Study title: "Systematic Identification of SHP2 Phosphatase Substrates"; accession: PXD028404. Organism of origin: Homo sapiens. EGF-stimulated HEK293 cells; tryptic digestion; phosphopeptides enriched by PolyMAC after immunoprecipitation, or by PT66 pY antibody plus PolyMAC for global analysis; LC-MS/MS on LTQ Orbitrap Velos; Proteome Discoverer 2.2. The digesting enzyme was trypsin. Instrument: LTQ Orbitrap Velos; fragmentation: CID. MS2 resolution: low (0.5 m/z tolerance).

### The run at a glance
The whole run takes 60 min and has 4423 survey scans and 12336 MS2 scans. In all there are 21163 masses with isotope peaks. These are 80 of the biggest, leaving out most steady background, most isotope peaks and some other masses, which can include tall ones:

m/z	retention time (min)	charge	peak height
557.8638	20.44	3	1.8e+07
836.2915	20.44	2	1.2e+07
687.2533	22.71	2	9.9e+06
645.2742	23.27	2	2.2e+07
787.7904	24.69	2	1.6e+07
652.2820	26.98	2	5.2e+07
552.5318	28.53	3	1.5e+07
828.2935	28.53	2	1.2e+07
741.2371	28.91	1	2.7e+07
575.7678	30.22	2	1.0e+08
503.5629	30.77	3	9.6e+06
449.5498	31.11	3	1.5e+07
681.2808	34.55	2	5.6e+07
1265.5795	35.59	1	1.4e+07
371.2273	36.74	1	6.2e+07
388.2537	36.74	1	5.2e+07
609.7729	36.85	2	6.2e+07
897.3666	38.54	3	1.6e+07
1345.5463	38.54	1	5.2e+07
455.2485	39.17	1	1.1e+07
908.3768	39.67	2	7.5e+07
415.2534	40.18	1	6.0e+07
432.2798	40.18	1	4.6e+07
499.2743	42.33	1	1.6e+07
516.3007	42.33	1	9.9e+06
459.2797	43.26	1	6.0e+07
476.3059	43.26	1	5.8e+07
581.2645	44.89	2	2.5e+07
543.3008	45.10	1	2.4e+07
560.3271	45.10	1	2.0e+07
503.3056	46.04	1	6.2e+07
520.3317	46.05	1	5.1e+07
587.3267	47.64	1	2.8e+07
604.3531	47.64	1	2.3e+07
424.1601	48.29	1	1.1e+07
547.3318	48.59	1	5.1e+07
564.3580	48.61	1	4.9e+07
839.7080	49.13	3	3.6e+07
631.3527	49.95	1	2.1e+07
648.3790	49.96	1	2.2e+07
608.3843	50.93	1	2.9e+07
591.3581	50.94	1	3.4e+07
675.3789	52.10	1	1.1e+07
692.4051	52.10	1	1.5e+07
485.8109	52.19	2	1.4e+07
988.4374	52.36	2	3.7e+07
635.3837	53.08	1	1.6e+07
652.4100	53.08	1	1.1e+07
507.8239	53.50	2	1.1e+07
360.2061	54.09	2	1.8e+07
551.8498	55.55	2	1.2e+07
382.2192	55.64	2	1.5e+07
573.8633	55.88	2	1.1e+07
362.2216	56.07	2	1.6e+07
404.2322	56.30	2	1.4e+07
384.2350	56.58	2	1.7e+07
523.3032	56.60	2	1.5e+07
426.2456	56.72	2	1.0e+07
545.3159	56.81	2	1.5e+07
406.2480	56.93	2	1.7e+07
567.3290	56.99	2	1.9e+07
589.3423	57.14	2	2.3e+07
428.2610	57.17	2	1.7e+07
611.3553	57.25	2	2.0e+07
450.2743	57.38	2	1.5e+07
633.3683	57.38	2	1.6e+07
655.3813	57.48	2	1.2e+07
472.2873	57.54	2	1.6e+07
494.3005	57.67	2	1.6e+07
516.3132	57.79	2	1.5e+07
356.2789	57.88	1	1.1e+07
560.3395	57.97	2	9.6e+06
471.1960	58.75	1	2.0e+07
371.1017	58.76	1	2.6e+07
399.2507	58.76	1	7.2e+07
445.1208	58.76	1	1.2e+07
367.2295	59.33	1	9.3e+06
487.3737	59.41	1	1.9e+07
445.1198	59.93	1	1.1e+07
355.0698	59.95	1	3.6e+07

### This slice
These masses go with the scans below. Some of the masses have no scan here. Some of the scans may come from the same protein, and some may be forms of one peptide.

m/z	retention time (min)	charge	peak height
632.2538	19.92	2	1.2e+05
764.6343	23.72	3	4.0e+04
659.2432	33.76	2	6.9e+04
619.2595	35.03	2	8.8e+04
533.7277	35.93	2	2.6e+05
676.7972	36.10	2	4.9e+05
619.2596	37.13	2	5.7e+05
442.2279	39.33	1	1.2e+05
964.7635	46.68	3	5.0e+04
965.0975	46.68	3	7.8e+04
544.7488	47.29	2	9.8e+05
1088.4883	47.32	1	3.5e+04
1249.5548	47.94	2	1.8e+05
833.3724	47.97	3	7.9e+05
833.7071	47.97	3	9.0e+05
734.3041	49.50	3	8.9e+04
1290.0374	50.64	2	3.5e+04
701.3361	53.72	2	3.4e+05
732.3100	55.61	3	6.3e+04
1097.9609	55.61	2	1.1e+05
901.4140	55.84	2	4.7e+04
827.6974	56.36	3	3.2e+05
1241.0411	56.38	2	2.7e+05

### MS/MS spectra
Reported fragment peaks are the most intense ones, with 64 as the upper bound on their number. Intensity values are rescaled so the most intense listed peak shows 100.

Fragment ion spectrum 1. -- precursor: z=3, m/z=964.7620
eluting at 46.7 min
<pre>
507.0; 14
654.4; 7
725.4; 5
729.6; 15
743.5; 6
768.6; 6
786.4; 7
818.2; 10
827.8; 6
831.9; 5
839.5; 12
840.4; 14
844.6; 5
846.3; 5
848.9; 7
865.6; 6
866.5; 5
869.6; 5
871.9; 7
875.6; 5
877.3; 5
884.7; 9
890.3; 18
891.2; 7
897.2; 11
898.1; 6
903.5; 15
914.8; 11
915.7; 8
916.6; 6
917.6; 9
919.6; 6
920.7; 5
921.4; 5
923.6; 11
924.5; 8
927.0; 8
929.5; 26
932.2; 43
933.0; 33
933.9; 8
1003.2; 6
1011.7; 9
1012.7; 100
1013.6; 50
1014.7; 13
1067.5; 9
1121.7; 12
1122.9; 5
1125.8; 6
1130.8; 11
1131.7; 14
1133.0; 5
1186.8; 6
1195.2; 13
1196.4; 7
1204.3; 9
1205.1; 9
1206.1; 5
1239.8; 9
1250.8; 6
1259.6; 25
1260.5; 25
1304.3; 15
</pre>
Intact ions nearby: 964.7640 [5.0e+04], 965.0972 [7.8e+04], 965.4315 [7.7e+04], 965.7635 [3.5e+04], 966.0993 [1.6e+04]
Matched peaks: y6 at 729.6, y7 at 844.6, y9 at 1012.7, y9++ at 507.0, y10 at 1125.8, y11 at 1239.8, y14++ at 818.2, y16++ at 890.3, y17++ at 1011.7, y20++ at 1204.3, y23+++ at 903.5, b7 at 743.5, b15++ at 884.7, b7-H2O at 725.4, b16-H2O++ or b16-NH3++ at 932.2, y9 isotope at 1013.6
Putative IDs:
#1 ANTAQEQQY[Phospho]GSHEENLPADLEALQR [strong, 85%]
#2 something unlisted [very weak, 15%]
Protein: Gap junction gamma-1 protein (GJC1, P36383)

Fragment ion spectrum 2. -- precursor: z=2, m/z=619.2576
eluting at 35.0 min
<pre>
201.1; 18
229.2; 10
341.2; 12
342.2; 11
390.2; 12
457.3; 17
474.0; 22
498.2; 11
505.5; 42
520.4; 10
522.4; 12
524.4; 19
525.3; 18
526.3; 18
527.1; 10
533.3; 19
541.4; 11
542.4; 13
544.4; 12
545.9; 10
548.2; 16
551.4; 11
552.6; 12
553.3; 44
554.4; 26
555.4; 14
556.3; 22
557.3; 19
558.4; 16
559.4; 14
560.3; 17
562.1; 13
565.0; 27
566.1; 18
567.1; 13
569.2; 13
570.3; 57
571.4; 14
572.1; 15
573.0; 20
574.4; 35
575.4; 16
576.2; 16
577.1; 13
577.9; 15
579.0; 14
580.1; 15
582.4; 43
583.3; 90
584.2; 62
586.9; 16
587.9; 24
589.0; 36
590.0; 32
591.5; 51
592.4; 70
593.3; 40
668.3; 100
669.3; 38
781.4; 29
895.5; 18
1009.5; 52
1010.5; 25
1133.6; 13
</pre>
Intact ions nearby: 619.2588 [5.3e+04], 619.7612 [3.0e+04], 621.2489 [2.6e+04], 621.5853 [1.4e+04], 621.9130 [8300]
Matched peaks: y2 at 390.2, y3 at 553.3, y4 at 668.3, y5 at 781.4, y6 at 895.5, y7 at 1009.5, y7++ at 505.5, y8++ at 562.1, b2 at 229.2, b4 at 457.3, b5 at 570.3, a2 at 201.1, b5 isotope at 571.4, y4 isotope at 669.3, y7 isotope at 1010.5
Putative IDs:
#1 DINNIDYY[Phospho]K [moderate, 70%]
#2 DINNIDY[Phospho]YK [very weak, 30%]
Protein: Fibroblast growth factor receptor 2 (FGFR2, P21802)

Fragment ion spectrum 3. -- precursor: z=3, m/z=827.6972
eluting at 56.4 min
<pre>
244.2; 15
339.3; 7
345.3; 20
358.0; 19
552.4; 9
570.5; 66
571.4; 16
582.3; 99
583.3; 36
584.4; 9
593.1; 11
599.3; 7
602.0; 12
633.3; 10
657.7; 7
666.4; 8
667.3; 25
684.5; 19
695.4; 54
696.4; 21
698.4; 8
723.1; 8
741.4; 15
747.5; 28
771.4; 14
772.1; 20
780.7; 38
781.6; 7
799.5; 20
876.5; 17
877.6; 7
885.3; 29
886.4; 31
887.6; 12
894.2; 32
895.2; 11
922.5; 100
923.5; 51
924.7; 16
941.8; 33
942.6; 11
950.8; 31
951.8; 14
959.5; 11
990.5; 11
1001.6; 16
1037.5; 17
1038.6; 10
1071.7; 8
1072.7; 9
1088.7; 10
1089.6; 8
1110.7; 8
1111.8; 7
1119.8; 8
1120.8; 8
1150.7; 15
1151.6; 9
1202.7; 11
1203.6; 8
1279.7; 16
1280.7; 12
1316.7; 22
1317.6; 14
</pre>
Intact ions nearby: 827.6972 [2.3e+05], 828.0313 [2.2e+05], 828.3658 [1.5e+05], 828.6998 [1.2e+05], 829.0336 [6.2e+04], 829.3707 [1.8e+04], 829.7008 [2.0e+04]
Matched peaks: y2 at 244.2, y3 at 345.3, y5 at 570.5, y6 at 684.5, y7 at 799.5, y8 at 886.4, y9 at 1001.6, y10 at 1088.7, y12 at 1202.7, y12++ at 602.0, y14++ at 723.1, y15++ at 780.7, y17++ at 894.2, y18++ at 950.8, b3 at 339.3, b4 at 582.3, b5 at 695.4, b7 at 922.5, b8 at 1037.5, b9 at 1150.7, b10 at 1279.7, y5-H2O at 552.4, y10-NH3 at 1071.7, b20-H2O++ at 1110.7, y13++ or y6-H2O at 666.4, a5 or y6-NH3 at 667.3, y5 isotope at 571.4, b4 isotope at 583.3, b5 isotope at 696.4, y8 isotope at 887.6, b7 isotope at 923.5, b8 isotope at 1038.6, y10 isotope at 1089.6, b9 isotope at 1151.6, y12 isotope at 1203.6, b10 isotope at 1280.7
Putative IDs:
#1 [Gln->pyro-Glu]-QLNY[Phospho]IQVDLEGGSDSDNPQTPK [very strong, 99%]
Protein: Fibroblast growth factor receptor substrate 2 (FRS2, Q8WU20)

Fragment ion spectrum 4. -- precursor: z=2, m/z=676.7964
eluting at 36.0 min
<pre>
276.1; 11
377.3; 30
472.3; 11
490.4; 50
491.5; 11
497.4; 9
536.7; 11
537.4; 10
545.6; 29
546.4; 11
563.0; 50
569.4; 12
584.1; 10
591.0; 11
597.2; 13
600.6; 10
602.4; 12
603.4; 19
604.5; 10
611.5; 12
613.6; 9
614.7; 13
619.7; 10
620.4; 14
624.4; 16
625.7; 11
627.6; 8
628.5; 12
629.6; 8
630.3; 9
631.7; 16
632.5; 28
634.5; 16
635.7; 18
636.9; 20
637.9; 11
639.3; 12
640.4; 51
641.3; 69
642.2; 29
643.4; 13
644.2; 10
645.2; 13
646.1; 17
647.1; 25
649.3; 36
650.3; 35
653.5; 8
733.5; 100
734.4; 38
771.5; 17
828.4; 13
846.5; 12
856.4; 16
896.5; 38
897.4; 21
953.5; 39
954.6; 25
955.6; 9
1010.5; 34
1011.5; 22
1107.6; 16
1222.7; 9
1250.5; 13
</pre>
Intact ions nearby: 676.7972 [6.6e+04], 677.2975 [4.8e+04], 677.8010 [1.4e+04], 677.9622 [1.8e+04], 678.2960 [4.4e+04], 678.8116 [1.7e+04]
Matched peaks: y2 at 276.1, y3 at 377.3, y4 at 490.4, y5 at 733.5, y6 at 896.5, y7 at 953.5, y8 at 1010.5, y9++ at 563.0, b6-H2O at 602.4, b6 or y10++ at 620.4, y4 isotope at 491.5, y5 isotope at 734.4, y6 isotope at 897.4, y7 isotope at 954.6, y8 isotope at 1011.5
Putative IDs:
#1 LDNGGYY[Phospho]ITTR [strong, 95%]
Protein: Tyrosine-protein kinase Fyn (FYN, P06241) (or a close relative)

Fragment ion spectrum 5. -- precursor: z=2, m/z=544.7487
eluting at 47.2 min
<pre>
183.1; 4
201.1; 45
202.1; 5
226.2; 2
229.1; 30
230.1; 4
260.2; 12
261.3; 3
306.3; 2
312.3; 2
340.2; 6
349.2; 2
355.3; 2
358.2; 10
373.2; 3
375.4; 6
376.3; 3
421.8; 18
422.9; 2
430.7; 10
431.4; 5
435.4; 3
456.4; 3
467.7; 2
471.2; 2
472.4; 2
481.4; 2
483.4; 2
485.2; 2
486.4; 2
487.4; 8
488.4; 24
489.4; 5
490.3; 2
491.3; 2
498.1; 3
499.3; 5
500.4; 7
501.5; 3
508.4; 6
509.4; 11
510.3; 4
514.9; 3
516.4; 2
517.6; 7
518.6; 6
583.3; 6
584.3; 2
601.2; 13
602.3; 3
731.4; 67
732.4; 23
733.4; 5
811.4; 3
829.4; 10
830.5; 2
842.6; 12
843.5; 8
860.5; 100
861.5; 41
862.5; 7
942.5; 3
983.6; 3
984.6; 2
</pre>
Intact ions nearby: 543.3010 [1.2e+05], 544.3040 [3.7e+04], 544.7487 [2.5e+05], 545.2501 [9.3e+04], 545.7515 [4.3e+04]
Matched peaks: y2 at 260.2, y3 at 375.4, y4 at 488.4, y5 at 731.4, y6 at 860.5, y6++ at 430.7, b2 at 229.1, b3 at 358.2, b4 at 601.2, b6 at 829.4, b7 at 942.5, y6-H2O++ at 421.8, b3-H2O at 340.2, b4-H2O at 583.3, b6-H2O at 811.4, a2 at 201.1, y4 isotope at 489.4, b4-H2O isotope at 584.3, b4 isotope at 602.3, y5 isotope at 732.4, b6 isotope at 830.5, y6 isotope at 861.5
Putative IDs:
#1 DLEY[Phospho]LDLK [very strong, 99%]
Protein: Pleckstrin homology domain-containing family A member 7 (PLEKHA7, Q6IQ23)

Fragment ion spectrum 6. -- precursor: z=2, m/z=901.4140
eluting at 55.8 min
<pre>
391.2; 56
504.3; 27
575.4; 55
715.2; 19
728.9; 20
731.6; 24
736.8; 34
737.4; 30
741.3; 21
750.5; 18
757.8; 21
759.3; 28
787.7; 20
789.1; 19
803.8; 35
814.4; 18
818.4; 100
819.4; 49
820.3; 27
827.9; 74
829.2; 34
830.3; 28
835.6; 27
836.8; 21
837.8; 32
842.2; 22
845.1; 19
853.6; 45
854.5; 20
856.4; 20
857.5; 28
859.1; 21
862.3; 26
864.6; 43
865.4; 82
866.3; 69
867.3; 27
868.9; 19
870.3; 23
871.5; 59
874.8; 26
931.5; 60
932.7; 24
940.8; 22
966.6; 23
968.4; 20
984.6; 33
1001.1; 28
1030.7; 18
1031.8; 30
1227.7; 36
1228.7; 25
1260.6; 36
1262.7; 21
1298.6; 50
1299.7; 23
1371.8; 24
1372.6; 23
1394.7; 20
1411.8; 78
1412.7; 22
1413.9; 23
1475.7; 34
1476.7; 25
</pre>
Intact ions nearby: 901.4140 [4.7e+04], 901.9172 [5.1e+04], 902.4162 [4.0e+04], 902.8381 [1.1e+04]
Matched peaks: y3 at 391.2, y4 at 504.3, y5 at 575.4, y6 at 818.4, y7 at 931.5, y8 at 1030.7, y10 at 1260.6, y12 at 1475.7, y14++ at 845.1, b8 at 871.5, b9 at 984.6, b10 at 1227.7, b11 at 1298.6, b12 at 1411.8, b9-H2O at 966.6, b12-NH3 at 1394.7, y6 isotope at 819.4, y7 isotope at 932.7, b10 isotope at 1228.7, b11 isotope at 1299.7, b12 isotope at 1412.7, y12 isotope at 1476.7
Putative IDs:
#1 LNVSQDDVLY[Phospho]ALKDE [very strong, 99%]
Protein: Origin recognition complex subunit 1 (ORC1, Q13415)

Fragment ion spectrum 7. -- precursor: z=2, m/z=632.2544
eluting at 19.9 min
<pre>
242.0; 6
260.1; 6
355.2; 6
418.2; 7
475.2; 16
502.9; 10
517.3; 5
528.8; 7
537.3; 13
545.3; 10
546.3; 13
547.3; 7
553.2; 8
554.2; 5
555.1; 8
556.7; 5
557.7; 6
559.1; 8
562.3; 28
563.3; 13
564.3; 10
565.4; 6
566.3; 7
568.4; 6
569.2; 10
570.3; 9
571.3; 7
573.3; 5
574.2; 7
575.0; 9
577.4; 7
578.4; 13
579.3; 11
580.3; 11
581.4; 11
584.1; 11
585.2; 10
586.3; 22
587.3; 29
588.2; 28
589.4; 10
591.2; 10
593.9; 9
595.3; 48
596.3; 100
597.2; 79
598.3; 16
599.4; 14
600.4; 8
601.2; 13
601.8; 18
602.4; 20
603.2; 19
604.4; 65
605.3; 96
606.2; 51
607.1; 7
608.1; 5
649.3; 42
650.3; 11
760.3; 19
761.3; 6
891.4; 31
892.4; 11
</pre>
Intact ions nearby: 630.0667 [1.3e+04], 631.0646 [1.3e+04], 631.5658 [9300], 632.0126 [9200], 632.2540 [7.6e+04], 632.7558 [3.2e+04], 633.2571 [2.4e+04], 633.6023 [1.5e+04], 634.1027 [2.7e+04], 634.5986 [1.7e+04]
Matched peaks: y2 at 418.2, y3 at 475.2, y4 at 562.3, y5 at 649.3, y7 at 891.4, y8++ at 502.9, y9++ at 546.3, y10++ at 575.0, b3 at 260.1, y6-NH3 at 760.3, b3-H2O at 242.0, b4-H2O at 355.2, y4 isotope at 563.3, y5 isotope at 650.3, y7 isotope at 892.4
Putative IDs:
#1 DGSLNQSSGY[Phospho]R [very strong, 98%]
Protein: Tyrosine-protein kinase Fyn (FYN, P06241)

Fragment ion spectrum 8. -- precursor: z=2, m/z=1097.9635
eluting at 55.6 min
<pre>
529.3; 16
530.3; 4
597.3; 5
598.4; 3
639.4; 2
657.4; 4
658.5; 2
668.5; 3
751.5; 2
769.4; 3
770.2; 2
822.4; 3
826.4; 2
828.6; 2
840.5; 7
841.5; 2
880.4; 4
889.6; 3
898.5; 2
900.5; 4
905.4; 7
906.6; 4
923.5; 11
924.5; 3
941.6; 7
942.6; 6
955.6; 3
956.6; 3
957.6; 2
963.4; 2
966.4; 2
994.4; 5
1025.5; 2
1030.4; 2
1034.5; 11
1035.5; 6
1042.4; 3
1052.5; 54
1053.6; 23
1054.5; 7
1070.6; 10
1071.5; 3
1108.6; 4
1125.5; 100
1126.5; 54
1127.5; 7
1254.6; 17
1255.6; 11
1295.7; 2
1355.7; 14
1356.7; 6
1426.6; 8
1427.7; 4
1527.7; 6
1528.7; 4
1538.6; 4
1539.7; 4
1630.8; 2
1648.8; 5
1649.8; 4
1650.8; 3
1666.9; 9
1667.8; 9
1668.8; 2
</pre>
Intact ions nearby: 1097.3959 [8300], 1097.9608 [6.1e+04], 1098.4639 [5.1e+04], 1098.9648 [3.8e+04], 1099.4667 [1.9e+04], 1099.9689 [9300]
Matched peaks: y5 at 529.3, y6 at 657.4, y7 at 900.5, y9 at 1125.5, y10 at 1254.6, y11 at 1355.7, y12 at 1426.6, y13 at 1527.7, b5 at 668.5, b6 at 769.4, b7 at 840.5, b8 at 941.6, b9 at 1070.6, b11 at 1295.7, b12 at 1538.6, b13 at 1666.9, y6-H2O at 639.4, b6-H2O at 751.5, b7-H2O at 822.4, b8-H2O at 923.5, b9-H2O at 1052.5, b13-H2O at 1648.8, y5 isotope at 530.3, y6 isotope at 658.5, b7 isotope at 841.5, b9-H2O isotope at 1053.6, b9 isotope at 1071.5, y9 isotope at 1126.5, y10 isotope at 1255.6, y11 isotope at 1356.7, y12 isotope at 1427.7, y13 isotope at 1528.7, b12 isotope at 1539.7, b13 isotope at 1667.8
Putative IDs:
#1 LEDYFTATEPQY[Phospho]QPGENL [strong, 90%]
Protein: Tyrosine-protein kinase Fyn (FYN, P06241) (or a close relative)

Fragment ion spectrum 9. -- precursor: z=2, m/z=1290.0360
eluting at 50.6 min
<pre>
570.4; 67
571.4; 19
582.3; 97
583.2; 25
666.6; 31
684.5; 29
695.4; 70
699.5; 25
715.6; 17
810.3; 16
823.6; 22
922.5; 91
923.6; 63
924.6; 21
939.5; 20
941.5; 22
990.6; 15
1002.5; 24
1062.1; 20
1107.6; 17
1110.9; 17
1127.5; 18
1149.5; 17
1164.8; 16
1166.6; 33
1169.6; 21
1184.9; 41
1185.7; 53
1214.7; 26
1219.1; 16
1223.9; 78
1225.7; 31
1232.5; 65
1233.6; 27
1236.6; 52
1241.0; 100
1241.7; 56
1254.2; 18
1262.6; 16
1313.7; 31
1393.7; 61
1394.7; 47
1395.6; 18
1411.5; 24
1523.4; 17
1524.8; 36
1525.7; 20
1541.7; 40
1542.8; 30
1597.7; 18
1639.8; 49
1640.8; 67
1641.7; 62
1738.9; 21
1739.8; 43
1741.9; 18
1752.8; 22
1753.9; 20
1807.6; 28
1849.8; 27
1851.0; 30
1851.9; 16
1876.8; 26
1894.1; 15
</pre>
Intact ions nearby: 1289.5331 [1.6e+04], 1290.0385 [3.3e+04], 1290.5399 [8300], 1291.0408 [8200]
Matched peaks: y5 at 570.4, y6 at 684.5, y11 at 1225.7, y13 at 1411.5, y14 at 1524.8, y15 at 1639.8, y16 at 1738.9, y18++ at 990.6, b7 at 939.5, y11-H3PO4 at 1127.5, y13-H3PO4 at 1313.7, y15-H3PO4 at 1541.7, y16-H3PO4 at 1640.8, y17-NH3 at 1849.8, b4-NH3 at 582.3, b5-NH3 at 695.4, b6-NH3 at 823.6, b7-NH3 at 922.5, b9-H2O at 1149.5, b16-H2O at 1876.8, p-H3PO4++ at 1241.0, b4-NH3 isotope at 583.2, b7-NH3 isotope at 923.6, y14 isotope at 1525.7, y15-H3PO4 isotope at 1542.8, y16-H3PO4 isotope at 1641.7, y17-NH3 isotope at 1851.0
Putative IDs:
#1 QLNY[Phospho]IQVDLEGGSDS[Phospho]DNPQTPK isolated at M+1 [weak, 45%]
#2 QLNY[Phospho]IQVDLEGGS[Phospho]DSDNPQTPK isolated at M+1 [very weak, 30%]
#3 QLN[Deamidated]Y[Phospho]IQVDLEGGS[Phospho]DSDNPQTPK [very weak, 5%]
#4 something unlisted [very weak, 20%]
Protein: Fibroblast growth factor receptor substrate 2 (FRS2, Q8WU20)

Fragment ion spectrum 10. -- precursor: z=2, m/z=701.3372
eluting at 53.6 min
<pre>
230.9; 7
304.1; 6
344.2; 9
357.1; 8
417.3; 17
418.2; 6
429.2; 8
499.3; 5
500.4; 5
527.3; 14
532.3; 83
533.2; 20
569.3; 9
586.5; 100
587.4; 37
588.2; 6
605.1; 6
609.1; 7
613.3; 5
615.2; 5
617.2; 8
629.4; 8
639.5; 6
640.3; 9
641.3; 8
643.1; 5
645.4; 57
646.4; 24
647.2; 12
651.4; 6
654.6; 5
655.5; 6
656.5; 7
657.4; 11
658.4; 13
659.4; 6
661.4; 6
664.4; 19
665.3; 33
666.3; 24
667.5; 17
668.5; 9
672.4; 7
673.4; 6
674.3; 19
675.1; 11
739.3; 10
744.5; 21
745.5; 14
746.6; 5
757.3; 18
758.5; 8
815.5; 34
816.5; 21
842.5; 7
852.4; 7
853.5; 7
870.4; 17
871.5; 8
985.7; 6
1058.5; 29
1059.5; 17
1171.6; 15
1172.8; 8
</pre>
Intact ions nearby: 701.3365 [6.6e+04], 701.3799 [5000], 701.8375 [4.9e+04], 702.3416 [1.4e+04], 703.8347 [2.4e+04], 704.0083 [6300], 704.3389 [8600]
Matched peaks: y2 at 304.1, y3 at 417.3, y4 at 532.3, y5 at 645.4, y6 at 744.5, y7 at 815.5, y8 at 1058.5, y9 at 1171.6, y9++ at 586.5, b3 at 344.2, b5 at 658.4, b6 at 757.3, b7 at 870.4, b4-H2O at 569.3, b5-H2O at 640.3, b6-H2O at 739.3, b7-H2O at 852.4, a7 at 842.5, y3 isotope at 418.2, y4 isotope at 533.2, y5 isotope at 646.4, b5 isotope at 659.4, b6 isotope at 758.5, y7 isotope at 816.5, b7 isotope at 871.5, y8 isotope at 1059.5
Putative IDs:
#1 TELY[Phospho]AVIDIER [very strong, 99%]
Protein: Fibroblast growth factor receptor substrate 2 (FRS2, Q8WU20)

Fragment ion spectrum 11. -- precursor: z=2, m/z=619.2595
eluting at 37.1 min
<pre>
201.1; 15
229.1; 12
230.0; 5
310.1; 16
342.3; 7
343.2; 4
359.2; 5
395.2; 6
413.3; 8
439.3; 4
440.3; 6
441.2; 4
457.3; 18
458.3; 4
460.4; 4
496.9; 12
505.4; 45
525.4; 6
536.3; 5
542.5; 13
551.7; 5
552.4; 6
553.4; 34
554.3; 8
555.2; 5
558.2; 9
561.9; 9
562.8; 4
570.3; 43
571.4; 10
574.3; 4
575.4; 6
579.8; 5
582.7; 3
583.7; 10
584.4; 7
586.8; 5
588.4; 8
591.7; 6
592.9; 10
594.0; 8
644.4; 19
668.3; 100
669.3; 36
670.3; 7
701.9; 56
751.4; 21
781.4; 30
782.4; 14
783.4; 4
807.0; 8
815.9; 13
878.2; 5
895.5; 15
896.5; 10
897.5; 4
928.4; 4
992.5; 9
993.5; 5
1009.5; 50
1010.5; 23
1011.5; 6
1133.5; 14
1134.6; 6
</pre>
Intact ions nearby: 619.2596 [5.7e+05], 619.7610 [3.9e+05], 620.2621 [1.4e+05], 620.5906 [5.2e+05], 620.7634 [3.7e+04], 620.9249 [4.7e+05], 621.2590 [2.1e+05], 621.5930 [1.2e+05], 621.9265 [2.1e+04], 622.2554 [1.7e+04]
Matched peaks: y2 at 310.1, y3 at 553.4, y4 at 668.3, y5 at 781.4, y6 at 895.5, y7 at 1009.5, y7++ at 505.4, y8++ at 561.9, b2 at 229.1, b4 at 457.3, b5 at 570.3, b7 at 928.4, y3-NH3 at 536.3, y7-NH3 at 992.5, b4-H2O at 439.3, b4-NH3 at 440.3, b5-H2O at 552.4, a2 at 201.1, b4 isotope at 458.3, y3 isotope at 554.3, b5 isotope at 571.4, y4 isotope at 669.3, y5 isotope at 782.4, y6 isotope at 896.5, y7-NH3 isotope at 993.5, y7 isotope at 1010.5
Putative IDs:
#1 DINNIDY[Phospho]YK [very strong, 99%]
Protein: Fibroblast growth factor receptor 2 (FGFR2, P21802)

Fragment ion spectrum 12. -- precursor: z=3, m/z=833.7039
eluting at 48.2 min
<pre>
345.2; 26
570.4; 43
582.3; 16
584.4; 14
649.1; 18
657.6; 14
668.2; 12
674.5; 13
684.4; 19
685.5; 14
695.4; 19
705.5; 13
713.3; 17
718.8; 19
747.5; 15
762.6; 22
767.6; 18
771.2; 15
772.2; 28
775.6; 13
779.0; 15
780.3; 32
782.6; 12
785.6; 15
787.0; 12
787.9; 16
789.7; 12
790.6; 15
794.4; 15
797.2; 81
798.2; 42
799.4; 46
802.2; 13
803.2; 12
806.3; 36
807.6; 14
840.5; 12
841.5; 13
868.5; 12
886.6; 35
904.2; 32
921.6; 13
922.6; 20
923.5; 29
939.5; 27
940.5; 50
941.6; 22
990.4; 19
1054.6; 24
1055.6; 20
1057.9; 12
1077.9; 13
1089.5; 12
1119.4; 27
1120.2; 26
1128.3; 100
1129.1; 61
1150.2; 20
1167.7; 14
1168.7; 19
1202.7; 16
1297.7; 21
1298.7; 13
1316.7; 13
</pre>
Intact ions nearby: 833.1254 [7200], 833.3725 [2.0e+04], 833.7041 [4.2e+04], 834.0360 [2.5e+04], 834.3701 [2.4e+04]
Matched peaks: y5 at 570.4, y6 at 684.4, y7 at 799.4, y8 at 886.6, y12 at 1202.7, y15++ at 780.3, b5 at 713.3, b6 at 841.5, b7 at 940.5, b9 at 1168.7, b10 at 1297.7, y8-H2O at 868.5, b4-H2O at 582.3, b5-H2O at 695.4, b7-NH3 at 923.5, b7 isotope at 941.6, b10 isotope at 1298.7
Putative IDs:
#1 Q[Deamidated]LNY[Phospho]IQVDLEGGSDSDNPQTPK [weak, 50%]
#2 QLN[Deamidated]Y[Phospho]IQVDLEGGSDSDNPQTPK [very weak, 20%]
#3 QLNY[Phospho]IQVDLEGGSDSDNPQTPK isolated at M+1 [very weak, 15%]
#4 something unlisted [very weak, 15%]
Protein: Fibroblast growth factor receptor substrate 2 (FRS2, Q8WU20)

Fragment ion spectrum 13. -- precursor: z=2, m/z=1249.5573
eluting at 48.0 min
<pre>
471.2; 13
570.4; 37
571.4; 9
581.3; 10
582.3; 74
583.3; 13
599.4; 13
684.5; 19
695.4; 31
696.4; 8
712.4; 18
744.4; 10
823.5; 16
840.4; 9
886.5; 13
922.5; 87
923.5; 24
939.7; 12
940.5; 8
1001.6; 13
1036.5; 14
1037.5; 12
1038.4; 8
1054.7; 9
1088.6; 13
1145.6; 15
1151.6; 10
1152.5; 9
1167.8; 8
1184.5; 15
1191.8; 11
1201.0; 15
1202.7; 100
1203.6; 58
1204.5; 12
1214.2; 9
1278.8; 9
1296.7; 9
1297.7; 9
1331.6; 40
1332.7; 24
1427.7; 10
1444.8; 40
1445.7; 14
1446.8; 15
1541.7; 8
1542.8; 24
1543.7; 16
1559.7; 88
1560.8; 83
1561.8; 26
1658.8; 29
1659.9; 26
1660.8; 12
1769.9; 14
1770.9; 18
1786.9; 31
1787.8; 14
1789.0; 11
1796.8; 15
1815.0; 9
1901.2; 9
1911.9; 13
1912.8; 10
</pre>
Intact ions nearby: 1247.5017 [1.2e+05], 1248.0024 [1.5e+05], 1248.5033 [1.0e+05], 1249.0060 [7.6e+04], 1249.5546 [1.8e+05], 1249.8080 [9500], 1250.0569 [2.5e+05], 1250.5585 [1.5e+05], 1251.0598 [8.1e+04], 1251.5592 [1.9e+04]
Compared with scan 3, the neutral mass is about 17.03 Da heavier. Shared peaks include that scan's y5, y6, y8, y9, y10 and y12. Moved by the same mass: scan 3's b4 to 599.4, b5 to 712.4, b10 to 1296.7.
Matched peaks: y5 at 570.4, y6 at 684.5, y8 at 886.5, y9 at 1001.6, y10 at 1088.6, y11 at 1145.6, y12 at 1202.7, y13 at 1331.6, y14 at 1444.8, y15 at 1559.7, y16 at 1658.8, y17 at 1786.9, b4 at 599.4, b5 at 712.4, b6 at 840.4, b10 at 1296.7, b16 at 1815.0, y15-H2O at 1541.7, y17-NH3 at 1769.9, b4-H2O at 581.3, b4-NH3 at 582.3, b5-NH3 at 695.4, b6-NH3 at 823.5, b7-NH3 at 922.5, b8-H2O at 1036.5, b16-H2O at 1796.8, b17-NH3 at 1911.9, y5 isotope at 571.4, b4-NH3 isotope at 583.3, b5-NH3 isotope at 696.4, b7-NH3 isotope at 923.5, y12 isotope at 1203.6, y13 isotope at 1332.7, y14 isotope at 1445.7, y15 isotope at 1560.8, y16 isotope at 1659.9, y17-NH3 isotope at 1770.9, y17 isotope at 1787.8, b17-NH3 isotope at 1912.8
Putative IDs:
#1 QLNY[Phospho]IQVDLEGGSDSDNPQTPK [very strong, 99%]
Protein: Fibroblast growth factor receptor substrate 2 (FRS2, Q8WU20)

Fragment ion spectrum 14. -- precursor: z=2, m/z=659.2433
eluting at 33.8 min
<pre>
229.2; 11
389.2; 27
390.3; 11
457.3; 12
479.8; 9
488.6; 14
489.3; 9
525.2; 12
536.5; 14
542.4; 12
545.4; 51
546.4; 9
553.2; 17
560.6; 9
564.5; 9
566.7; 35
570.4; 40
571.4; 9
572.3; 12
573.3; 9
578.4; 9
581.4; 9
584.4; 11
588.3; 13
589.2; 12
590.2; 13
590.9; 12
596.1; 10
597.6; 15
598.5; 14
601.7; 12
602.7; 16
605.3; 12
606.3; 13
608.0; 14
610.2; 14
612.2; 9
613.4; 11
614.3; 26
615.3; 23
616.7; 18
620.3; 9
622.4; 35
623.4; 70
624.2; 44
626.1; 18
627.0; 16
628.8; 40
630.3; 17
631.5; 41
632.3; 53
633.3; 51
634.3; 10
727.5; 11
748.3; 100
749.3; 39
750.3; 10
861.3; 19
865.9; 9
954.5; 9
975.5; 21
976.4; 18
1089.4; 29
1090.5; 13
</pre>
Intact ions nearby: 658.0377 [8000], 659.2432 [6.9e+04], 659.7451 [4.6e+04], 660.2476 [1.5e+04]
Against scan 11, this peptide measures about 79.97 Da heavier. Shared peaks include that scan's b2, b4 and b5. Shifted by that mass: scan 11's y3 to 633.3, y4 to 748.3, y5 to 861.3, y6 to 975.5, y7 to 1089.4.
Matched peaks: y3 at 633.3, y4 at 748.3, y5 at 861.3, y6 at 975.5, y7 at 1089.4, y7++ at 545.4, b2 at 229.2, b4 at 457.3, b5 at 570.4, a5 at 542.4, b5 isotope at 571.4, y3 isotope at 634.3, y4 isotope at 749.3, y7 isotope at 1090.5
Putative IDs:
#1 DINNIDY[Phospho]Y[Phospho]K [very strong, 99%]
Protein: Fibroblast growth factor receptor 2 (FGFR2, P21802)

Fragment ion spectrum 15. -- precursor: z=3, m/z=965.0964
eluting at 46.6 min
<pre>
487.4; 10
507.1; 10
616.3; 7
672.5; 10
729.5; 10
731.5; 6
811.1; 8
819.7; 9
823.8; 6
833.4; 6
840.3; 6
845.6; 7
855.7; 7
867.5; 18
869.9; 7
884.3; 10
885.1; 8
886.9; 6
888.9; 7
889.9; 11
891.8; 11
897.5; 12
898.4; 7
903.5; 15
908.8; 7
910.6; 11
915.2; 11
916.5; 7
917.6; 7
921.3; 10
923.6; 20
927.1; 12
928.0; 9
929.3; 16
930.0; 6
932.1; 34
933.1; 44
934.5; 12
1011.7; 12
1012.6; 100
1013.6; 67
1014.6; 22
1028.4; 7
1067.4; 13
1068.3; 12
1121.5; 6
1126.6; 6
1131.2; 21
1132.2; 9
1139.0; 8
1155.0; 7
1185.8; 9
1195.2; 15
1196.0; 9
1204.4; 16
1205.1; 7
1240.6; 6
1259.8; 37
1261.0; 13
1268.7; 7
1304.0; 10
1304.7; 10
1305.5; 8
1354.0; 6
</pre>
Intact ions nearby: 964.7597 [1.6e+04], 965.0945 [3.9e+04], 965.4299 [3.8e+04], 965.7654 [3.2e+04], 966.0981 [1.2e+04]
Matched peaks: y4 at 487.4, y5 at 616.3, y6 at 729.5, y9 at 1012.6, y16++ at 889.9, y17++ at 1011.7, y20++ at 1204.4, y22++ at 1304.0, y23++ at 1354.0, b15++ at 884.3, b20++ at 1139.0, b16-H2O++ at 932.1, y9 isotope at 1013.6
Putative IDs:
#1 ANTAQEQQY[Phospho]GSHEENLPADLEALQR isolated at M+1 [weak, 40%]
#2 ANTAQEQQY[Phospho]GSHEEN[Deamidated]LPADLEALQR [very weak, 15%]
#3 ANTAQEQQYGS[Phospho]HEENLPADLEALQR isolated at M+1 [very weak, 10%]
#4 ANT[Phospho]AQEQQYGSHEENLPADLEALQR isolated at M+1 [very weak, 5%]
#5 something unlisted [very weak, 30%]
Protein: Gap junction gamma-1 protein (GJC1, P36383), if the peptide is right

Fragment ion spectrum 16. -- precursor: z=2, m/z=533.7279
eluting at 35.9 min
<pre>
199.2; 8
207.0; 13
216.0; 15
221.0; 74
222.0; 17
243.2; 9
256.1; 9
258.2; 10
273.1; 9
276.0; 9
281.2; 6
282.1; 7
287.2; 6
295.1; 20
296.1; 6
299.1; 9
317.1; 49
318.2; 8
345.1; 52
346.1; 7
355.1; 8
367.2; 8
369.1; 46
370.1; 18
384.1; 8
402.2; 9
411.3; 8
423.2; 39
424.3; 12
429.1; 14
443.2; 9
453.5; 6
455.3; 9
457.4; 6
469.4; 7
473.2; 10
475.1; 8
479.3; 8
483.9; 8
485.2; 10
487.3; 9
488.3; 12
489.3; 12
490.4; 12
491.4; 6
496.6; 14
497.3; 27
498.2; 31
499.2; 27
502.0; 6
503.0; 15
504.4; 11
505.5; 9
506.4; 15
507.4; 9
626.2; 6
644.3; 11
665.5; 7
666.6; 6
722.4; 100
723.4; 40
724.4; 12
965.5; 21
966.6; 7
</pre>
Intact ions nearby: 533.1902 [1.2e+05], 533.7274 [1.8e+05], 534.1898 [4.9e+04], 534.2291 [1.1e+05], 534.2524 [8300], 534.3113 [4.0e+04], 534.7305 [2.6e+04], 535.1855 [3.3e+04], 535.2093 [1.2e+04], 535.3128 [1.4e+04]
Matched peaks: y2 at 276.0, y3 at 423.2, y5 at 665.5, y6 at 722.4, y7 at 965.5, b2 at 345.1, b3 at 402.2, b5 at 644.3, y2-H2O at 258.2, b3-H2O at 384.1, b5-H2O at 626.2, a2 at 317.1, y3 isotope at 424.3, y6 isotope at 723.4, y7 isotope at 966.6
Putative IDs:
#1 TY[Phospho]GEIFEK [strong, 95%]
Protein: NADH dehydrogenase [ubiquinone] 1 subunit C2 (NDUFC2, O95298)

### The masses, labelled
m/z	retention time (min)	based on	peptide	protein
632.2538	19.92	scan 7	DGSLNQSSGY[Phospho]R	FYN
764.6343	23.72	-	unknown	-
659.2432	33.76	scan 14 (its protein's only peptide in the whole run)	DINNIDY[Phospho]Y[Phospho]K	FGFR2 (rests on one peptide)
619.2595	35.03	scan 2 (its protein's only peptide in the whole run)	DINNIDYY[Phospho]K (site uncertain)	FGFR2 (rests on one peptide)
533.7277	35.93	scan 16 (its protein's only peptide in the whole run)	TY[Phospho]GEIFEK	NDUFC2 (rests on one peptide)
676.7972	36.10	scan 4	LDNGGYY[Phospho]ITTR	FYN (or a close relative)
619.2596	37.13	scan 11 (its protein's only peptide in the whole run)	DINNIDY[Phospho]YK	FGFR2 (rests on one peptide)
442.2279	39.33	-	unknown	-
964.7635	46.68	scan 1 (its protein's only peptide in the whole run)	ANTAQEQQY[Phospho]GSHEENLPADLEALQR	GJC1 (rests on one peptide)
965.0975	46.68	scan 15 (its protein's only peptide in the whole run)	ANTAQEQQY[Phospho]GSHEENLPADLEALQR isolated at M+1 (only a guess)	GJC1, if the peptide is right (rests on one peptide)
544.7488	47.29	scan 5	DLEY[Phospho]LDLK	PLEKHA7
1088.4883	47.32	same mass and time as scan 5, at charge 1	DLEY[Phospho]LDLK	PLEKHA7
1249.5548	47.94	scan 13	QLNY[Phospho]IQVDLEGGSDSDNPQTPK	FRS2
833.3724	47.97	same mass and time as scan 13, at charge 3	QLNY[Phospho]IQVDLEGGSDSDNPQTPK	FRS2
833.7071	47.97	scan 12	Q[Deamidated]LNY[Phospho]IQVDLEGGSDSDNPQTPK (uncertain)	FRS2
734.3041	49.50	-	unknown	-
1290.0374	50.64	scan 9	QLNY[Phospho]IQVDLEGGSDS[Phospho]DNPQTPK isolated at M+1 (modification uncertain)	FRS2
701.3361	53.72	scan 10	TELY[Phospho]AVIDIER	FRS2
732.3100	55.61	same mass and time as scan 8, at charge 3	LEDYFTATEPQY[Phospho]QPGENL	FYN (or a close relative)
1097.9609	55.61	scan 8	LEDYFTATEPQY[Phospho]QPGENL	FYN (or a close relative)
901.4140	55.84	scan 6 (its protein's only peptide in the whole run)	LNVSQDDVLY[Phospho]ALKDE	ORC1 (rests on one peptide)
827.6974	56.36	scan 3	[Gln->pyro-Glu]-QLNY[Phospho]IQVDLEGGSDSDNPQTPK	FRS2
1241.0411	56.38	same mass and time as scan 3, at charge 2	[Gln->pyro-Glu]-QLNY[Phospho]IQVDLEGGSDSDNPQTPK	FRS2

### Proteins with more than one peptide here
- Scans 3, 9, 10, 12 and 13: 2 peptides of Fibroblast growth factor receptor substrate 2 (FRS2, Q8WU20). These scans cover residues 433-454 and 468-478 of its 508 residues.
- Scans 4, 7 and 8: 3 peptides of Tyrosine-protein kinase Fyn (FYN, P06241). These scans cover residues 19-29, 208-218 and 520-537 of its 537 residues. 2 of the peptides could also come from a close relative.